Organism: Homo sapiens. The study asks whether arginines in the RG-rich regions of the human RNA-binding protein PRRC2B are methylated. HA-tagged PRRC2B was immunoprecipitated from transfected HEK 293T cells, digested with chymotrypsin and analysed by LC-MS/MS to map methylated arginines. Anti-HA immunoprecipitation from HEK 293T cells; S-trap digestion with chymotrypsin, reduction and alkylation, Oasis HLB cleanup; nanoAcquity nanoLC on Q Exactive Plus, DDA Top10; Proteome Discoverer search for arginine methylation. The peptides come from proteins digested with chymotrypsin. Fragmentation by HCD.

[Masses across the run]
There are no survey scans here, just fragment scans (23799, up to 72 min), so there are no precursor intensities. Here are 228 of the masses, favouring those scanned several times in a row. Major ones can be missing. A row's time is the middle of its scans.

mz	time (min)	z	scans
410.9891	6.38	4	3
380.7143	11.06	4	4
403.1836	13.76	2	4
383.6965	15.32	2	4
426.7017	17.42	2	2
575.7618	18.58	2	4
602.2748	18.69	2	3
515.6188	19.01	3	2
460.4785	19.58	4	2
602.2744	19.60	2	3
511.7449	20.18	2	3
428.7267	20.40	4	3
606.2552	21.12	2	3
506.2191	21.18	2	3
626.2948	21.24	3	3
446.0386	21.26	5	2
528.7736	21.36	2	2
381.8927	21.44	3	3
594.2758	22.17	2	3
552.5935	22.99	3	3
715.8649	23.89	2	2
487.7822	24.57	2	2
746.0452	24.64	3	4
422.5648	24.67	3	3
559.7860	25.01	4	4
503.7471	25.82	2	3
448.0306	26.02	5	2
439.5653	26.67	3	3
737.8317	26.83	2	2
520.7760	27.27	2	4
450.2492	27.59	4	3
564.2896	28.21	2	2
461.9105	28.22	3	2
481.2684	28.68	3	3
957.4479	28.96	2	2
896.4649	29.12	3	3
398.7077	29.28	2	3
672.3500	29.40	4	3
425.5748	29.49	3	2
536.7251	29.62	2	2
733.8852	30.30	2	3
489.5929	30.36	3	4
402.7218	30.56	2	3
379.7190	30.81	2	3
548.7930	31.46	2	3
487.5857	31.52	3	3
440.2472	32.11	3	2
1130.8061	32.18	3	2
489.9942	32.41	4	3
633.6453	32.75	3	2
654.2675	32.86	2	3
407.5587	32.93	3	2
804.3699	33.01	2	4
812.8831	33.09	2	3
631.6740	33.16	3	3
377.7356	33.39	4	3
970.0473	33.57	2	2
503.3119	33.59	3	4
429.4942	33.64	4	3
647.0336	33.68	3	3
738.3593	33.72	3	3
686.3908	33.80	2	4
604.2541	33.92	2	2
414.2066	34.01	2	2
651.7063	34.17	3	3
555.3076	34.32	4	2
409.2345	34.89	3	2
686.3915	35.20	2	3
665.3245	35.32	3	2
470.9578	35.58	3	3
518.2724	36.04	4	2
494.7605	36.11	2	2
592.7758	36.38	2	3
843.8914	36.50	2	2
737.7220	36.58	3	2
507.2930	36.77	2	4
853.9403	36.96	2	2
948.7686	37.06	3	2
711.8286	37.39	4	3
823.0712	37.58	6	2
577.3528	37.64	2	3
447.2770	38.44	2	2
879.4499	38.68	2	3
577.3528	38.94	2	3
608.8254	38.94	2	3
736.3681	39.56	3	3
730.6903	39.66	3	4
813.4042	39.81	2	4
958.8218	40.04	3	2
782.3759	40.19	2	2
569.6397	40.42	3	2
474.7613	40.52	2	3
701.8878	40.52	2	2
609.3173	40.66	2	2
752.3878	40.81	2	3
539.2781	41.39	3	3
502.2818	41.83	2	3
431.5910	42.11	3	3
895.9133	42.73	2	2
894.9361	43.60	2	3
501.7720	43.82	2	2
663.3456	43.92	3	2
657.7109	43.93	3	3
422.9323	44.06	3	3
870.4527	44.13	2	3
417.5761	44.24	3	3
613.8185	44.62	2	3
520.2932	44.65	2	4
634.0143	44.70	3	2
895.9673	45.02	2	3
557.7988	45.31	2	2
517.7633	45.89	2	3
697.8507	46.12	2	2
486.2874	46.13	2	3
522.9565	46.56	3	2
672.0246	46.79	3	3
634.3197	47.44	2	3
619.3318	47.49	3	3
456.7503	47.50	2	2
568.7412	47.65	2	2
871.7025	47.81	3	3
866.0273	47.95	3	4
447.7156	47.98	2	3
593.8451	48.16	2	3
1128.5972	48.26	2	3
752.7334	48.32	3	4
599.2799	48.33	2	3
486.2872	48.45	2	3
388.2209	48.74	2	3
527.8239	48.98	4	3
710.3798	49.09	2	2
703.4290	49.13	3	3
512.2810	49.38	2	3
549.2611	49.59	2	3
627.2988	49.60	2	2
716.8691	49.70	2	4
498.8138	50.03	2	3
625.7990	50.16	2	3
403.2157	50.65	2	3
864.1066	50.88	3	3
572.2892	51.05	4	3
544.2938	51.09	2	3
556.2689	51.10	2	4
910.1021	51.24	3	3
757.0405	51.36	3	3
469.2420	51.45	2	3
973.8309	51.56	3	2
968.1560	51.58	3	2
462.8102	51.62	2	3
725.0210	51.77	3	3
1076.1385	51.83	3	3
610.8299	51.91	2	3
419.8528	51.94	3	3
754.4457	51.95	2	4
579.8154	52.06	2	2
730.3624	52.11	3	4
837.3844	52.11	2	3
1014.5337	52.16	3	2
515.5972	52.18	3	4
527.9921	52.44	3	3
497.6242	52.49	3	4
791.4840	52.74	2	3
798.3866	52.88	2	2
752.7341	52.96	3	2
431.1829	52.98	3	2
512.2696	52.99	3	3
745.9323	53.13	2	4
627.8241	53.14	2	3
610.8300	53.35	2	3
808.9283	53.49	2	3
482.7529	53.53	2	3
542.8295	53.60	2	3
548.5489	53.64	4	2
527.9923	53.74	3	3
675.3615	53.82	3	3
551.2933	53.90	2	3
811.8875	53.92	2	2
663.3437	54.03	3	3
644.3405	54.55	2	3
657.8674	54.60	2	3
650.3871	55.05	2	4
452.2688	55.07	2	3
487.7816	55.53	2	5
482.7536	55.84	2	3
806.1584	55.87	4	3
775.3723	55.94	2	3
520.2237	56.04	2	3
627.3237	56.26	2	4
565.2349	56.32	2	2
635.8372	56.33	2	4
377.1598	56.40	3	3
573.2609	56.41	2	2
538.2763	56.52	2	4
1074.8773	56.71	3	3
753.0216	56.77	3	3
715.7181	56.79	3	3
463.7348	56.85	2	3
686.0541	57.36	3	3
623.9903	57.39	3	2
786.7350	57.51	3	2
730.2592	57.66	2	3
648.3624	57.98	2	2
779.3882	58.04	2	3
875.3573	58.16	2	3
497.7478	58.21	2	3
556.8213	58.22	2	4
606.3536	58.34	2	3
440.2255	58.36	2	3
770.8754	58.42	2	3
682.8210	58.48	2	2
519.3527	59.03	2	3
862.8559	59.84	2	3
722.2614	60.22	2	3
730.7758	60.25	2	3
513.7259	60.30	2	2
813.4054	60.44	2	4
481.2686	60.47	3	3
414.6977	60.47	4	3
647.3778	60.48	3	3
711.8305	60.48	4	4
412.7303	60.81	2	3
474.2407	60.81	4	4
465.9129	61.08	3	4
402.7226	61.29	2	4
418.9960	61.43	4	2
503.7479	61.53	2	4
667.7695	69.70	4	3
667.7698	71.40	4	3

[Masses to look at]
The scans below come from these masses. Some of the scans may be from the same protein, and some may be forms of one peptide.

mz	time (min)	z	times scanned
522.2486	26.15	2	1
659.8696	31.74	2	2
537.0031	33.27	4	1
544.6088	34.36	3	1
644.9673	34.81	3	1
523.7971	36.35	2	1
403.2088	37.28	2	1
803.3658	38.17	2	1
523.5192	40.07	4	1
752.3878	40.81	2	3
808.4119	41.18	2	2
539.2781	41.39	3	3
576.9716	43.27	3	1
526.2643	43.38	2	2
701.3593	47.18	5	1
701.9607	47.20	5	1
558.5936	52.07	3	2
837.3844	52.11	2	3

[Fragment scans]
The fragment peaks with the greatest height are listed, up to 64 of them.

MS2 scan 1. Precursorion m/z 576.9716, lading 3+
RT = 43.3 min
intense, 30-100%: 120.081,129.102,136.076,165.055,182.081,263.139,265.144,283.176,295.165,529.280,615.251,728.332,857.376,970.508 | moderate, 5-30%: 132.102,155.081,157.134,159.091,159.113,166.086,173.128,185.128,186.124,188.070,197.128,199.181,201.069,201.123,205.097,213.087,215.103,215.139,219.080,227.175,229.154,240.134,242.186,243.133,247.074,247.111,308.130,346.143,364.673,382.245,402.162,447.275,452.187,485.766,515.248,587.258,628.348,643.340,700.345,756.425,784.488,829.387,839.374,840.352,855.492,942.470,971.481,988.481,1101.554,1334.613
First choice: LKSGDAAIVDMVPGKPM (prob. 0.99)
Source protein: Elongation factor 1-alpha 1 (EEF1A1, P68104) (or a close relative)
Matched peaks: y5 529.28, int PGK 283.18, y5++ 265.14, y2 247.11, b7 643.34, b8 756.43, b11 1101.55, b2 242.19, y6 628.35, b10++ 485.77, int VPGK 382.25, int VDM 346.14, b9 855.49

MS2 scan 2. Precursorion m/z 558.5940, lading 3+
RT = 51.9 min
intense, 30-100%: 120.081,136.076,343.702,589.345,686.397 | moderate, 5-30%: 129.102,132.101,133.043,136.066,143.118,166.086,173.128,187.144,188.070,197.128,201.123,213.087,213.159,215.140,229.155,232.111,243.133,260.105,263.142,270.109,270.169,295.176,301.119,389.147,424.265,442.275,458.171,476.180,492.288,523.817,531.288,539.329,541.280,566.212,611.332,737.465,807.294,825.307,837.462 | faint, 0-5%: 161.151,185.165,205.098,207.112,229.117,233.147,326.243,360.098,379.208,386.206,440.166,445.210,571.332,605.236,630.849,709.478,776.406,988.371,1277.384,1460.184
First choice: C(+57.02)VESFSDYPPLGRF (prob. 0.99)
Source protein: Elongation factor 1-alpha 1 (EEF1A1, P68104) (or a close relative)
Matched peaks: y5 589.35, imm. Y 136.08, y6 686.40, y6++ 343.70, imm. F 120.08, y5++ 295.18, y1 166.09, a2 232.11, b2 260.11, b7 825.31, b3 389.15, b4-H2O 458.17, b4 476.18, int VE-CO 201.12, a1 133.04, y4 492.29, int PLGR 424.27, b7-H2O 807.29, y3 379.21, b5-H2O 605.24, b8 988.37, int VE 229.12

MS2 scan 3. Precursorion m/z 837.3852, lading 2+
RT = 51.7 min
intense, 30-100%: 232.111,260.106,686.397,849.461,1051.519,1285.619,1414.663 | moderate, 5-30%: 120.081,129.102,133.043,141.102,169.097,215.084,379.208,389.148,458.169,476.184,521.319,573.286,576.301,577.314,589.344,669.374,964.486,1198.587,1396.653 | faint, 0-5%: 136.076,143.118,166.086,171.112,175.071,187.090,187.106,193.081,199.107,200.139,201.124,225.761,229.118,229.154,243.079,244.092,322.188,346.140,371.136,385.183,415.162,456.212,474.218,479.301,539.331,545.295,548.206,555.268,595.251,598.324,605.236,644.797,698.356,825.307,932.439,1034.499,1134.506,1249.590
The same neutral mass as scan 2, at another charge and at about the same time. Shared peaks include scan 2's b2, b3, b4, b7, y1, y3, y5 and y6.
First choice: C(+57.02)VESFSDYPPLGRF (prob. 0.99)
Source protein: Elongation factor 1-alpha 1 (EEF1A1, P68104) (or a close relative)
Matched peaks: y6 686.40, a2 232.11, y12 1414.66, y7 849.46, b2 260.11, y9 1051.52, y11 1285.62, b3 389.15, y10 1198.59, y5 589.34, y8 964.49, y3 379.21, b4-H2O 458.17, a1 133.04, imm. F 120.08, b4 476.18, y12-H2O 1396.65, int PPLGR 521.32, y6-NH3 669.37, b7 825.31, y1 166.09, int LG 171.11, imm. Y 136.08, int LG-CO 143.12, b3-H2O 371.14, y2 322.19, int VE-CO 201.12, int VE 229.12, b5-H2O 605.24, y9-NH3 1034.50

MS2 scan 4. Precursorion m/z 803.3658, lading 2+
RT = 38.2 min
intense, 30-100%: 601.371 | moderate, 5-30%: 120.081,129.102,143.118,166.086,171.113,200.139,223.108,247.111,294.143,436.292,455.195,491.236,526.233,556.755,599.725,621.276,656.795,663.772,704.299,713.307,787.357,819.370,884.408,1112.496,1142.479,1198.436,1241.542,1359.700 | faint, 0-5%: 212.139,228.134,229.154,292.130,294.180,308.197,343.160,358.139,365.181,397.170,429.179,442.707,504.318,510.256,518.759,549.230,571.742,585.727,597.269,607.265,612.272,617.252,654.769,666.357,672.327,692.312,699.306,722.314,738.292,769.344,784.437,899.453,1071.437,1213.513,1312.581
First choice: VAGDSKNDPPMEAAGF (prob. 0.99)
Source protein: Elongation factor 1-alpha 1 (EEF1A1, P68104) (or a close relative)
Matched peaks: b8 787.36, y8 819.37, b12++ 621.28, y2 223.11, b2 171.11, y1 166.09, b13++ 656.80, int PPME 455.20, a2 143.12, y7-H2O 704.30, int PPMEA 526.23, b11 1112.50, a3 200.14, b10++ 491.24, imm. F 120.08, b9 884.41, b12 1241.54, b11++ 556.76, y3 294.14, b3 228.13, int PPMEAA 597.27, b13 1312.58, b4 343.16, y7 722.31, int PMEA 429.18, int PME 358.14, b8-H2O 769.34, b14++ 692.31, b7 672.33, b12-H2O++ 612.27, b9++ 442.71, y4 365.18

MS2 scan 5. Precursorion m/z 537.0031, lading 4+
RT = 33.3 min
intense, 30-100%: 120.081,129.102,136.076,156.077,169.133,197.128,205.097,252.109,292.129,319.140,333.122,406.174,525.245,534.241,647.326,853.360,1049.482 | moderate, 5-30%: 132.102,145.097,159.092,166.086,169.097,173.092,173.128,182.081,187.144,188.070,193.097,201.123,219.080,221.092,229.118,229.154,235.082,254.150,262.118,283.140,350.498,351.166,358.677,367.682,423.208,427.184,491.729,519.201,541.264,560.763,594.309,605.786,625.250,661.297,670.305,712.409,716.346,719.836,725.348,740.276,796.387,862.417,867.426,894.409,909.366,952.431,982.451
First choice: NHPGQISAGYAPVLDC(+57.02)HTAH (prob. 0.99)
Source protein: Elongation factor 1-alpha 1 (EEF1A1, P68104)
Matched peaks: y9++ 525.25, imm. Y 136.08, b5 534.24, y9 1049.48, y7 853.36, b2 252.11, int PV-CO 169.13, y1 156.08, int AGY 292.13, b6 647.33, int PV 197.13, y10++ 560.76, int GY 221.09, y6 740.28, int GY-CO 193.10, int PGQ 283.14, int IS 201.12, b9 862.42, int TA 173.09, y5 625.25, b7-H2O 716.35, int LD 229.12, y8 952.43, b2-NH3 235.08, b7-H2O++ 358.68, b7++ 367.68, y9+++ 350.50, int IS-CO 173.13, int TA-CO 145.10, y7++ 427.18, int AP 169.10

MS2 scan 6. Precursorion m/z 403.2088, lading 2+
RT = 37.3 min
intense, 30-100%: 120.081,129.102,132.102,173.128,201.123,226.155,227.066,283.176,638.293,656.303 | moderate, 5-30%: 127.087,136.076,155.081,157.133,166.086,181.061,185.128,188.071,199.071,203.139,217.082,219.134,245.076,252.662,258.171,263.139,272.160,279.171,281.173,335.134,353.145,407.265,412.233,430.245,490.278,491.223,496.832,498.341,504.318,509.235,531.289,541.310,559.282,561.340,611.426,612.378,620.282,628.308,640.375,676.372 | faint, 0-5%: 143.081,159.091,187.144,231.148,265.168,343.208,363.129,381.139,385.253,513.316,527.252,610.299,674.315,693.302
First choice: EDGPKFL (prob. 0.99)
Source protein: Elongation factor 1-alpha 1 (EEF1A1, P68104) (or a close relative)
Matched peaks: imm. F 120.08, y1 132.10, b6-H2O 656.30, b2-H2O 227.07, int GPK 283.18, int GPKF 430.25, b5-H2O 509.24, y5 561.34, y3 407.27, y5++ 281.17, y2 279.17, y4 504.32, y4++ 252.66, a2 217.08, y6 676.37, b2 245.08, b4-H2O 381.14, b6 674.32

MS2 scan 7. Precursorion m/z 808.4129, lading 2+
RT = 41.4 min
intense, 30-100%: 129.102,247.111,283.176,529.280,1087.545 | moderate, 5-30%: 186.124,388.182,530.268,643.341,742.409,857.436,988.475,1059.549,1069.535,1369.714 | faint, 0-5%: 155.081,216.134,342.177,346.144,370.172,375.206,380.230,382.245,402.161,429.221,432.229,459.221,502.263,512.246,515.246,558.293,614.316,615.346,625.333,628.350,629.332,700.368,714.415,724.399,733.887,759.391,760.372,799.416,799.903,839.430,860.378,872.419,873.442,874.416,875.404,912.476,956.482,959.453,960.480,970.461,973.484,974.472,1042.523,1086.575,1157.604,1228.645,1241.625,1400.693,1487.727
Relative to scan 1, this peptide measures about 113.08 Da lighter. Recurring here: scan 1's y2, y5 and y6. Shifted by that mass, divided by the ion's charge: scan 1's b8 to 643.34 (b7 here), b9 to 742.41 (b8 here), b10++ to 429.22 (b9++ here), b11 to 988.48 (b10 here).
First choice: KSGDAAIVDMVPGKPM (prob. 0.99)
Source protein: Elongation factor 1-alpha 1 (EEF1A1, P68104) (or a close relative)
Matched peaks: int PGK 283.18, b11 1087.55, y2 247.11, y5 529.28, b10 988.48, b7 643.34, int GK 186.12, b8 742.41, b14 1369.71, b9 857.44, a11 1059.55, b11-H2O 1069.54, b4 388.18, y9 973.48, y3 375.21, b5 459.22, b15++ 733.89, b13 1241.63, y8 874.42, y15 1487.73, y6 628.35, a7 615.35, int VPGK 382.25, y7 759.39, y10 1086.58, int PG 155.08, b10-H2O 970.46, int PGKP 380.23, y11 1157.60, y12 1228.65, y4 432.23, b7-H2O 625.33, a10 960.48, b6-H2O 512.25, b2 216.13, y14 1400.69, int VDM 346.14, b9++ 429.22, b9-H2O 839.43, b4-H2O 370.17, precursor-NH3++ 799.90, b8-H2O 724.40, a8 714.42

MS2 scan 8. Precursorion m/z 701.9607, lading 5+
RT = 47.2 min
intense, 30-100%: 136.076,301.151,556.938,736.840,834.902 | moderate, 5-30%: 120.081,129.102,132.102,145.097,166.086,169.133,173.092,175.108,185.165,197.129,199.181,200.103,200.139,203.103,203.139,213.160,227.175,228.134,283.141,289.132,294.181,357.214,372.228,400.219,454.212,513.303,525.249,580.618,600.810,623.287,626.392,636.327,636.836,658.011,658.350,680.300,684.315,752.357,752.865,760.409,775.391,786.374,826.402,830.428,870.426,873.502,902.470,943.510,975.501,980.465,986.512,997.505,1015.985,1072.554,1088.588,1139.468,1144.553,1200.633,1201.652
First choice: TAQVIILNHPGQISAGYAPVLDC(+57.02)HTAHIAC(+57.02)KF selected as M+3 (prob. 0.80); alternatively TAQVIILN(+0.98)HPGQISAGYAPVLDC(+57.02)HTAHIAC(+57.02)KF selected as M+2 (prob. 0.15)
The 1 Da shift has two readings: isotope or deamidation.
Source protein: Elongation factor 1-alpha 1 (EEF1A1, P68104)
Matched peaks (top candidate): y14++ 834.90, imm. Y 136.08, b3 301.15, y14+++ 556.94, y12++ 736.84, b4 400.22, a2 145.10, b2 173.09, int PV-CO 169.13, y15++ 870.43, int II-CO 199.18, int PV 197.13, b5 513.30, y4 525.25, int QV-CO 200.14, imm. F 120.08, y17++ 980.47, int QV 228.13, y3 454.21, int VI-CO 185.17, y13++ 786.37, y1 166.09, y11++ 680.30, int II 227.18, y6 775.39, y2 294.18, int AQ 200.10, int VI 213.16, y15+++ 580.62, y18++ 1015.99, b6 626.39, y27+++ 997.51, int C(+57.02)K 289.13, b3-H2O 283.14

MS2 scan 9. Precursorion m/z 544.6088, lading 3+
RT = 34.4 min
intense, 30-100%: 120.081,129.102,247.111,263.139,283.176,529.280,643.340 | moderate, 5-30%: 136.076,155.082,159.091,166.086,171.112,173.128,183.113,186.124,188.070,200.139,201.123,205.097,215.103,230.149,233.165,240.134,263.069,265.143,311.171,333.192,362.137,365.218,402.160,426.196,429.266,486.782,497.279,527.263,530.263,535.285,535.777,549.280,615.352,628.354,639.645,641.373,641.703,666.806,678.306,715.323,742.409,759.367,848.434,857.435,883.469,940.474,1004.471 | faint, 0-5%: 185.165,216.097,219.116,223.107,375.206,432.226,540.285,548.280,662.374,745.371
Relative to scan 7, this peptide measures about 15.99 Da heavier. Recurring here: that scan's b7, b8, b9, y2, y3, y4, y5 and y6. Moved by the same mass: scan 7's b10 to 1004.47.
First choice: KSGDAAIVDM(+15.99)VPGKPM (prob. 0.99)
Source protein: Elongation factor 1-alpha 1 (EEF1A1, P68104) (or a close relative)
Matched peaks: y5 529.28, int PGK 283.18, b7 643.34, y2 247.11, y5++ 265.14, b9 857.44, b10 1004.47, int VDM(+15.99) 362.14, b8 742.41, b10-CH4SO 940.47, y6 628.35, y4 432.23, y3 375.21

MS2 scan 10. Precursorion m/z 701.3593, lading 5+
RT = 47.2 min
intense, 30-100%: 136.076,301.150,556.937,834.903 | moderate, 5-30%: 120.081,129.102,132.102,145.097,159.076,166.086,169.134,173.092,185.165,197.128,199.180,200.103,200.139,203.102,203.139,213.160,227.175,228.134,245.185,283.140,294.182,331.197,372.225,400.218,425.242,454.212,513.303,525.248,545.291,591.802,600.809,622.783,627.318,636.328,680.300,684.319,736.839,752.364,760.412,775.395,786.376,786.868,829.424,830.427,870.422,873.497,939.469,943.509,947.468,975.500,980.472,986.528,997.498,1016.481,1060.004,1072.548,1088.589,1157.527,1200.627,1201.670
First choice: TAQVIILNHPGQISAGYAPVLDC(+57.02)HTAHIAC(+57.02)KF (prob. 0.99)
Source protein: Elongation factor 1-alpha 1 (EEF1A1, P68104)
Matched peaks: y14++ 834.90, imm. Y 136.08, b3 301.15, y14+++ 556.94, y12++ 736.84, b4 400.22, a2 145.10, b2 173.09, y15++ 870.42, int II-CO 199.18, int PV-CO 169.13, int PV 197.13, y1 166.09, int VI-CO 185.17, int II 227.18, imm. F 120.08, y4 525.25, y27+++ 997.50, y17++ 980.47, b5 513.30, int QV 228.13, y3 454.21, int QV-CO 200.14, y13++ 786.38, y10++ 622.78, int VI 213.16, a4 372.23, y6 775.40, y11++ 680.30, b3-H2O 283.14, y2 294.18, int SA 159.08, int AQ 200.10, y8 947.47, int PVLD 425.24

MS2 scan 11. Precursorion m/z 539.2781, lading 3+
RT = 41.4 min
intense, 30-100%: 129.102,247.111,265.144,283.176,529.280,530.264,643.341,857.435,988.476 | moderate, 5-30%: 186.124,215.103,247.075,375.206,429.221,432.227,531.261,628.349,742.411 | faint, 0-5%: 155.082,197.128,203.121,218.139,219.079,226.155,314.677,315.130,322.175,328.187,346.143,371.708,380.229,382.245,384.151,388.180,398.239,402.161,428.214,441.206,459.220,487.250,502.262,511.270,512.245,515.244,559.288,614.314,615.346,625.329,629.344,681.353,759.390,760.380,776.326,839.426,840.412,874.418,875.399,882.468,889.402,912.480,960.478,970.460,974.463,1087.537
The same neutral mass as scan 7, at another charge and at about the same time. The peaks in common include that scan's b11, y2, y3, y4, y5, y6, y7 and y8.
First choice: KSGDAAIVDMVPGKPM (prob. 0.99)
Source protein: Elongation factor 1-alpha 1 (EEF1A1, P68104) (or a close relative)
Matched peaks: y5 529.28, int PGK 283.18, b9 857.44, b7 643.34, y5++ 265.14, y2 247.11, b10 988.48, int GK 186.12, int VD 215.10, b8 742.41, y4 432.23, y6 628.35, b9++ 429.22, y3 375.21, int DM 247.08, int VPGK 382.25, b5 459.22, int PG 155.08, a7 615.35, int VDM 346.14, y8 874.42, int DM-CO 219.08, int PGKP 380.23, int IVD 328.19, b11 1087.54, b4 388.18, b9-H2O 839.43, b10-H2O 970.46, b6-H2O 512.25, b8++ 371.71, b7-H2O 625.33, b7++ 322.18, a10 960.48, y7 759.39, b9-NH3 840.41, y9++ 487.25, int GDAA 315.13, int VP 197.13, int KP 226.16, y6++ 314.68, b5-H2O 441.21

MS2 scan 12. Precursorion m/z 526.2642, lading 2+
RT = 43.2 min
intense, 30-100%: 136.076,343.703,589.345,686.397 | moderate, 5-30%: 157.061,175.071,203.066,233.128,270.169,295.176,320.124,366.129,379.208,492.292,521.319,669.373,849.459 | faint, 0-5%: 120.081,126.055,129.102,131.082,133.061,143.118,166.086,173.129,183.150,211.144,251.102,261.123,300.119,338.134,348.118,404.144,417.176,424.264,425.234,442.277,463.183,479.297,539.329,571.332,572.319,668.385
Against scan 3, this peptide measures about 622.24 Da lighter. Shared peaks include scan 3's y1, y3, y5, y6 and y7. Shifted by that mass: that scan's b7 to 203.07 (b2 here).
First choice: SDYPPLGRF (prob. 0.99)
Source protein: Elongation factor 1-alpha 1 (EEF1A1, P68104) (or a close relative)
Matched peaks: imm. Y 136.08, y6++ 343.70, y5 589.35, y6 686.40, y5++ 295.18, b2 203.07, int YP-CO 233.13, y7 849.46, int PPLGR 521.32, y3 379.21, b3 366.13, y4 492.29, y6-NH3 669.37, a2 175.07, int YP 261.12, y5-NH3 572.32, int PLGR 424.26, imm. F 120.08, b3-H2O 348.12, b4 463.18, y7++ 425.23, int PL-CO 183.15, a3 338.13, int PL 211.14, y1 166.09

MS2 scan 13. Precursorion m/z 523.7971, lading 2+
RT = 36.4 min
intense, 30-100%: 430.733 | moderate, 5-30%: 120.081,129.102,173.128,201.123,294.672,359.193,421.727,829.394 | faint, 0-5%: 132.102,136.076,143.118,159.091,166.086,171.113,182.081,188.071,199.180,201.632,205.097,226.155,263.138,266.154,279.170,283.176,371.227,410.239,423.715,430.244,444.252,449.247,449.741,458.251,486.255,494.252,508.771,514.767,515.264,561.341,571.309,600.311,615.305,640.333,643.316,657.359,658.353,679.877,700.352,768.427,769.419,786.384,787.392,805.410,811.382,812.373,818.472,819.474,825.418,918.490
Against scan 6, the neutral mass is about 241.18 Da heavier. Shared peaks include that scan's y1, y2 and y5. Shifted by that mass: that scan's b2 to 486.26 (b4 here).
First choice: KLEDGPKFL (prob. 0.90)
Source protein: Elongation factor 1-alpha 1 (EEF1A1, P68104) (or a close relative)
Matched peaks: imm. F 120.08, b7 768.43, y2 279.17, y7 805.41, y8 918.49, b4 486.26, b8++ 458.25, y7-H2O 787.39, y1 132.10, b5-H2O++ 263.14, b8-H2O++ 449.25, b8-NH3++ 449.74, y5 561.34, y6-H2O 658.35, b6 640.33, b3 371.23

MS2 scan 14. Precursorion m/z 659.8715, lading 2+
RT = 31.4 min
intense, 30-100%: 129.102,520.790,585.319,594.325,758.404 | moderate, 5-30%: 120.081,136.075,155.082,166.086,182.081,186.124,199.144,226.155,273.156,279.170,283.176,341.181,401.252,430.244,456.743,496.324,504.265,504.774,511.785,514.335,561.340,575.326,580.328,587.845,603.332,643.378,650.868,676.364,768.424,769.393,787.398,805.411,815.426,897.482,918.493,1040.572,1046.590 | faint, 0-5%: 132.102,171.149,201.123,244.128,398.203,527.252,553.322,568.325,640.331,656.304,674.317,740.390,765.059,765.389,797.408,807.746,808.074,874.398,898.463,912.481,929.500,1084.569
Relative to scan 13, the neutral mass is about 272.15 Da heavier. Shared peaks include scan 13's y1, y2, y5, y7 and y8. Shifted by that mass, divided by the ion's charge: scan 13's b3 to 643.38 (b6 here), b4 to 758.40 (b7 here), b6 to 912.48 (b9 here), b7 to 1040.57 (b10 here), b8++ to 594.33 (b11++ here).
First choice: SGKKLEDGPKFL (prob. 0.99)
Source protein: Elongation factor 1-alpha 1 (EEF1A1, P68104) (or a close relative)
Matched peaks: b10++ 520.79, b11++ 594.33, b11-H2O++ 585.32, b7 758.40, y5 561.34, imm. F 120.08, int PK 226.16, y2 279.17, y9 1046.59, y8 918.49, b10 1040.57, precursor-H2O++ 650.87, b8 815.43, b5 514.34, b10-H2O++ 511.79, int GPK 283.18, b6 643.38, int GPKF 430.24, y7 805.41, b3 273.16, int GK 186.12, b4 401.25, y7-H2O 787.40, y6 676.36, y10++ 587.85, b5-H2O 496.32, b9++ 456.74, int GP 155.08, b7-H2O 740.39, b8-H2O 797.41, y1 132.10, b9 912.48, int DGPK 398.20

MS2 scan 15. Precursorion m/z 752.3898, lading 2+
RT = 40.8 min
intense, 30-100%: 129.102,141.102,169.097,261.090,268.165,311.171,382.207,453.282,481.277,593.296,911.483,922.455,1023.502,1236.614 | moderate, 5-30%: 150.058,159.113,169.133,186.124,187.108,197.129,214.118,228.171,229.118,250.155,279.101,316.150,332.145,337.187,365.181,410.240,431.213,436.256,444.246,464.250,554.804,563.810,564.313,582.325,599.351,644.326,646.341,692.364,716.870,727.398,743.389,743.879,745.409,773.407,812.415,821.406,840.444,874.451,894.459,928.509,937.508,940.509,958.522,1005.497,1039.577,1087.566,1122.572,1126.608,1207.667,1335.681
First choice: APVNVTTEVKSVEM (prob. 0.99)
Source protein: Elongation factor 1-alpha 1 (EEF1A1, P68104) (or a close relative)
Matched peaks: b2 169.10, y9 1023.50, y2-H2O 261.09, b4 382.21, b5 481.28, a2 141.10, y5 593.30, a5 453.28, y11 1236.61, int PVN 311.17, b3 268.17, b9 911.48, y8 922.46, int PVNV 410.24, y6 692.36, int VN 214.12, b11-H2O++ 554.80, int PV-CO 169.13, y10 1122.57, int VTTE 431.21, b8 812.42, y2 279.10, int EVKS 444.25, b4-NH3 365.18, y12 1335.68, int PV 197.13, b5-NH3 464.25, y1 150.06, y7 821.41, y13++ 716.87, int EV 229.12, b3-H2O 250.16, b6-H2O 564.31, int SV 187.11, b11++ 563.81, b9-NH3 894.46, int SV-CO 159.11, int TTE 332.15, int VK 228.17, b6 582.33, precursor-NH3++ 743.88, b12-H2O 1207.67, b11 1126.61, b10 1039.58, y9-H2O 1005.50, int VN-CO 186.12, int SVE 316.15, precursor-H2O++ 743.39

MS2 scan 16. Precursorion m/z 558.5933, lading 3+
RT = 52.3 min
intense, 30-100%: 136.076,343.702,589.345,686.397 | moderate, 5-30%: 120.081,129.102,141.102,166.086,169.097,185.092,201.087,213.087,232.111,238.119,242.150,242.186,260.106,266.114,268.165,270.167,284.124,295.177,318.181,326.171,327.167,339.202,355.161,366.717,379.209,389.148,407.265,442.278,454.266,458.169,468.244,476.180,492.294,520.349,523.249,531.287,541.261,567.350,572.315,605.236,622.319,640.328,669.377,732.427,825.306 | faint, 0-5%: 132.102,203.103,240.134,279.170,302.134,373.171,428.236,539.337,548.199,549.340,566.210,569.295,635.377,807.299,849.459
The same precursor as scan 2 and at about the same time. Shared peaks include that scan's b7, y1, y3, y4, y5, y5++, y6 and y6++.
First choice: C(+57.02)VESFSDYPPLGRF (prob. 0.99)
Source protein: Elongation factor 1-alpha 1 (EEF1A1, P68104) (or a close relative)
Matched peaks: y5 589.35, imm. Y 136.08, y6++ 343.70, y6 686.40, imm. F 120.08, y5++ 295.18, b3 389.15, y1 166.09, a2 232.11, b2 260.11, b7 825.31, int PLG 268.17, b4 476.18, y4 492.29, b4-H2O 458.17, b5-H2O 605.24, y6-NH3 669.38, y3 379.21, y5-NH3 572.32, b7-H2O 807.30, y7 849.46

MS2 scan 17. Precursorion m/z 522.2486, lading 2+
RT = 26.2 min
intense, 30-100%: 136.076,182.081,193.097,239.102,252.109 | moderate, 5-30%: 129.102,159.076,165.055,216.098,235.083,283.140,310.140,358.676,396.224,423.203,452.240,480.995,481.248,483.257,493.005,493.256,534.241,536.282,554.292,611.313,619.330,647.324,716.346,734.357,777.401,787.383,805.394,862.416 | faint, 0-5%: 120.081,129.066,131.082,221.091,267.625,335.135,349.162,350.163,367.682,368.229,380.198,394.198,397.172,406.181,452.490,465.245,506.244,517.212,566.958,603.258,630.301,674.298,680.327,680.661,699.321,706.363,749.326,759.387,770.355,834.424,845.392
Relative to scan 5, the neutral mass is about 1101.50 Da lighter. Shared peaks include that scan's b2, b5, b6, b7++ and b9.
First choice: NHPGQISAGY (prob. 0.99)
Source protein: Elongation factor 1-alpha 1 (EEF1A1, P68104) (or a close relative)
Matched peaks: y1 182.08, y2 239.10, imm. Y 136.08, b2 252.11, b5 534.24, b9 862.42, b6 647.32, b7-H2O 716.35, b7 734.36, int PGQ 283.14, b8 805.39, b8-H2O 787.38, b7-H2O++ 358.68, b2-NH3 235.08, y3 310.14, a8 777.40, a6 619.33, int PGQI 396.22, int SA 159.08, b9-NH3++ 423.20, int PGQIS 483.26, int PGQISA 554.29, int SAG 216.10, b7++ 367.68, b9-NH3 845.39, a5 506.24, b5++ 267.63, b6-NH3 630.30, a9 834.42, int SA-CO 131.08, b5-NH3 517.21, y2-H2O 221.09, int AG 129.07, y4 397.17, b4 406.18, b8-H2O++ 394.20, b3 349.16, a7 706.36

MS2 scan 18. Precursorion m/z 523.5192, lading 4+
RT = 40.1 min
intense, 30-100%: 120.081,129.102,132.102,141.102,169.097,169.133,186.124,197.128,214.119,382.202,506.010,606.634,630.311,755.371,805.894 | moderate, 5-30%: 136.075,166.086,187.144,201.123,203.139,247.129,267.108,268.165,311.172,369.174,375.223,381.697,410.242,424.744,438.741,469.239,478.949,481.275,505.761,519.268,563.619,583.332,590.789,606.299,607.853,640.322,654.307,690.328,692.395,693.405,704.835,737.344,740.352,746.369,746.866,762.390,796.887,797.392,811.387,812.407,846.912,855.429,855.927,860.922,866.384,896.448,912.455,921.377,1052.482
Against scan 15, this peptide measures about 587.28 Da heavier. The peaks in common include that scan's b2, b3, b5 and b8. Moved by the same mass: scan 15's y1 to 737.34 (y6 here), y2 to 866.38 (y7 here).
First choice: APVNVTTEVKSVEMHHEAL (prob. 0.99)
Source protein: Elongation factor 1-alpha 1 (EEF1A1, P68104) (or a close relative)
Matched peaks: y1 132.10, int PV-CO 169.13, b2 169.10, a2 141.10, int VN-CO 186.12, int VN 214.12, y14++ 805.89, b17+++ 630.31, int PV 197.13, y18++++ M+1 506.01, y13++ 755.37, int PVN 311.17, y9 1052.48, y15-NH3++ 846.91, y16++ 912.46, y18++++ 505.76, y15++ M+1 855.93, y2 203.14, y4 469.24, int PVNV 410.24, precursor-NH3++++ 519.27, b8 812.41, int VT 201.12, y11++ 640.32, y15++ 855.43, y14-H2O++ M+1 797.39, y10++ 590.79, b5 481.28, y14-H2O++ 796.89, y7 866.38, y6++ 369.17, y13-NH3++ 746.87, int HE 267.11, y13-H2O++ 746.37, y5 606.30, b3 268.17, y6 737.34

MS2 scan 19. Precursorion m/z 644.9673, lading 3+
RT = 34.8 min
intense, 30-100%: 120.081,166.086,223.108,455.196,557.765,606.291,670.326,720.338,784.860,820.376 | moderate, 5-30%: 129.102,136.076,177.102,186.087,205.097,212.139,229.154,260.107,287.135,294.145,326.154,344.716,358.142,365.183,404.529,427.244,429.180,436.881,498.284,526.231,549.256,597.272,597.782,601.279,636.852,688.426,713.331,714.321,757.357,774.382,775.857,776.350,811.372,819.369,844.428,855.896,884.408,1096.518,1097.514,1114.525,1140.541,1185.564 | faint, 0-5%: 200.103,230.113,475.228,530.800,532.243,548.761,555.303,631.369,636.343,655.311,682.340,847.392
Against scan 4, the neutral mass is about 327.16 Da heavier. Recurring here: that scan's y1, y2, y3, y4 and y8. Shifted by that mass, divided by the ion's charge: scan 4's b2 to 498.28 (b5 here), b3 to 555.30 (b6 here), b4 to 670.33 (b7 here), b8 to 1114.53 (b11 here), b9++ to 606.29 (b12++ here).
First choice: RGNVAGDSKNDPPMEAAGF (prob. 0.99)
Source protein: Elongation factor 1-alpha 1 (EEF1A1, P68104) (or a close relative)
Matched peaks: y1 166.09, y2 223.11, imm. F 120.08, b11++ 557.77, b12++ 606.29, b16++ 820.38, b15++ 784.86, b14++ 720.34, b7 670.33, int PPME 455.20, b11 1114.53, b17++ 855.90, b4 427.24, b18++ 884.41, int PPMEA 526.23, b5 498.28, y3 294.15, int PME 358.14, y8 819.37, int PPMEAA 597.27, b8 757.36, int PPM 326.15, b12-NH3++ 597.78, b16-H2O++ 811.37, b15-H2O++ 775.86, b11-NH3++ 549.26, b15-NH3++ 776.35, b11-H2O M+1 1097.51, y2-H2O 205.10, b11-H2O 1096.52, y4 365.18, int PMEA 429.18, b11-H2O++ 548.76, b6 555.30, int AAG 200.10

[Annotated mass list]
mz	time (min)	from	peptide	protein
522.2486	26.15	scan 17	NHPGQISAGY	EEF1A1 (or a close relative)
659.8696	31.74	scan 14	SGKKLEDGPKFL	EEF1A1 (or a close relative)
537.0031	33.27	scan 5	NHPGQISAGYAPVLDC(+57.02)HTAH	EEF1A1
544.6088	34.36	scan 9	KSGDAAIVDM(+15.99)VPGKPM	EEF1A1 (or a close relative)
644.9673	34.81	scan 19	RGNVAGDSKNDPPMEAAGF	EEF1A1 (or a close relative)
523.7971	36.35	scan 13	KLEDGPKFL	EEF1A1 (or a close relative)
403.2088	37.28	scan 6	EDGPKFL	EEF1A1 (or a close relative)
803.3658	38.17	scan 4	VAGDSKNDPPMEAAGF	EEF1A1 (or a close relative)
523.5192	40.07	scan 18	APVNVTTEVKSVEMHHEAL	EEF1A1 (or a close relative)
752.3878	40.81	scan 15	APVNVTTEVKSVEM	EEF1A1 (or a close relative)
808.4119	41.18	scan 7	KSGDAAIVDMVPGKPM	EEF1A1 (or a close relative)
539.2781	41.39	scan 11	KSGDAAIVDMVPGKPM	EEF1A1 (or a close relative)
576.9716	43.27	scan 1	LKSGDAAIVDMVPGKPM	EEF1A1 (or a close relative)
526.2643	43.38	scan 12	SDYPPLGRF	EEF1A1 (or a close relative)
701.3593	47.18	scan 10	TAQVIILNHPGQISAGYAPVLDC(+57.02)HTAHIAC(+57.02)KF	EEF1A1
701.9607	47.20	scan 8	TAQVIILNHPGQISAGYAPVLDC(+57.02)HTAHIAC(+57.02)KF selected as M+3 (uncertain)	EEF1A1
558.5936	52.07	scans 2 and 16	C(+57.02)VESFSDYPPLGRF	EEF1A1 (or a close relative)
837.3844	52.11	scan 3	C(+57.02)VESFSDYPPLGRF	EEF1A1 (or a close relative)

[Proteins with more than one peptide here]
- Scans 1, 2, 3, 4, 5, 6, 7, 8, 9, 10, 11, 12, 13, 14, 15, 16, 17, 18 and 19: 14 peptides of Elongation factor 1-alpha 1 (EEF1A1, P68104). These scans cover residues 281-299, 322-372 and 383-424 of its 462 residues. 12 of the peptides could also come from a close relative.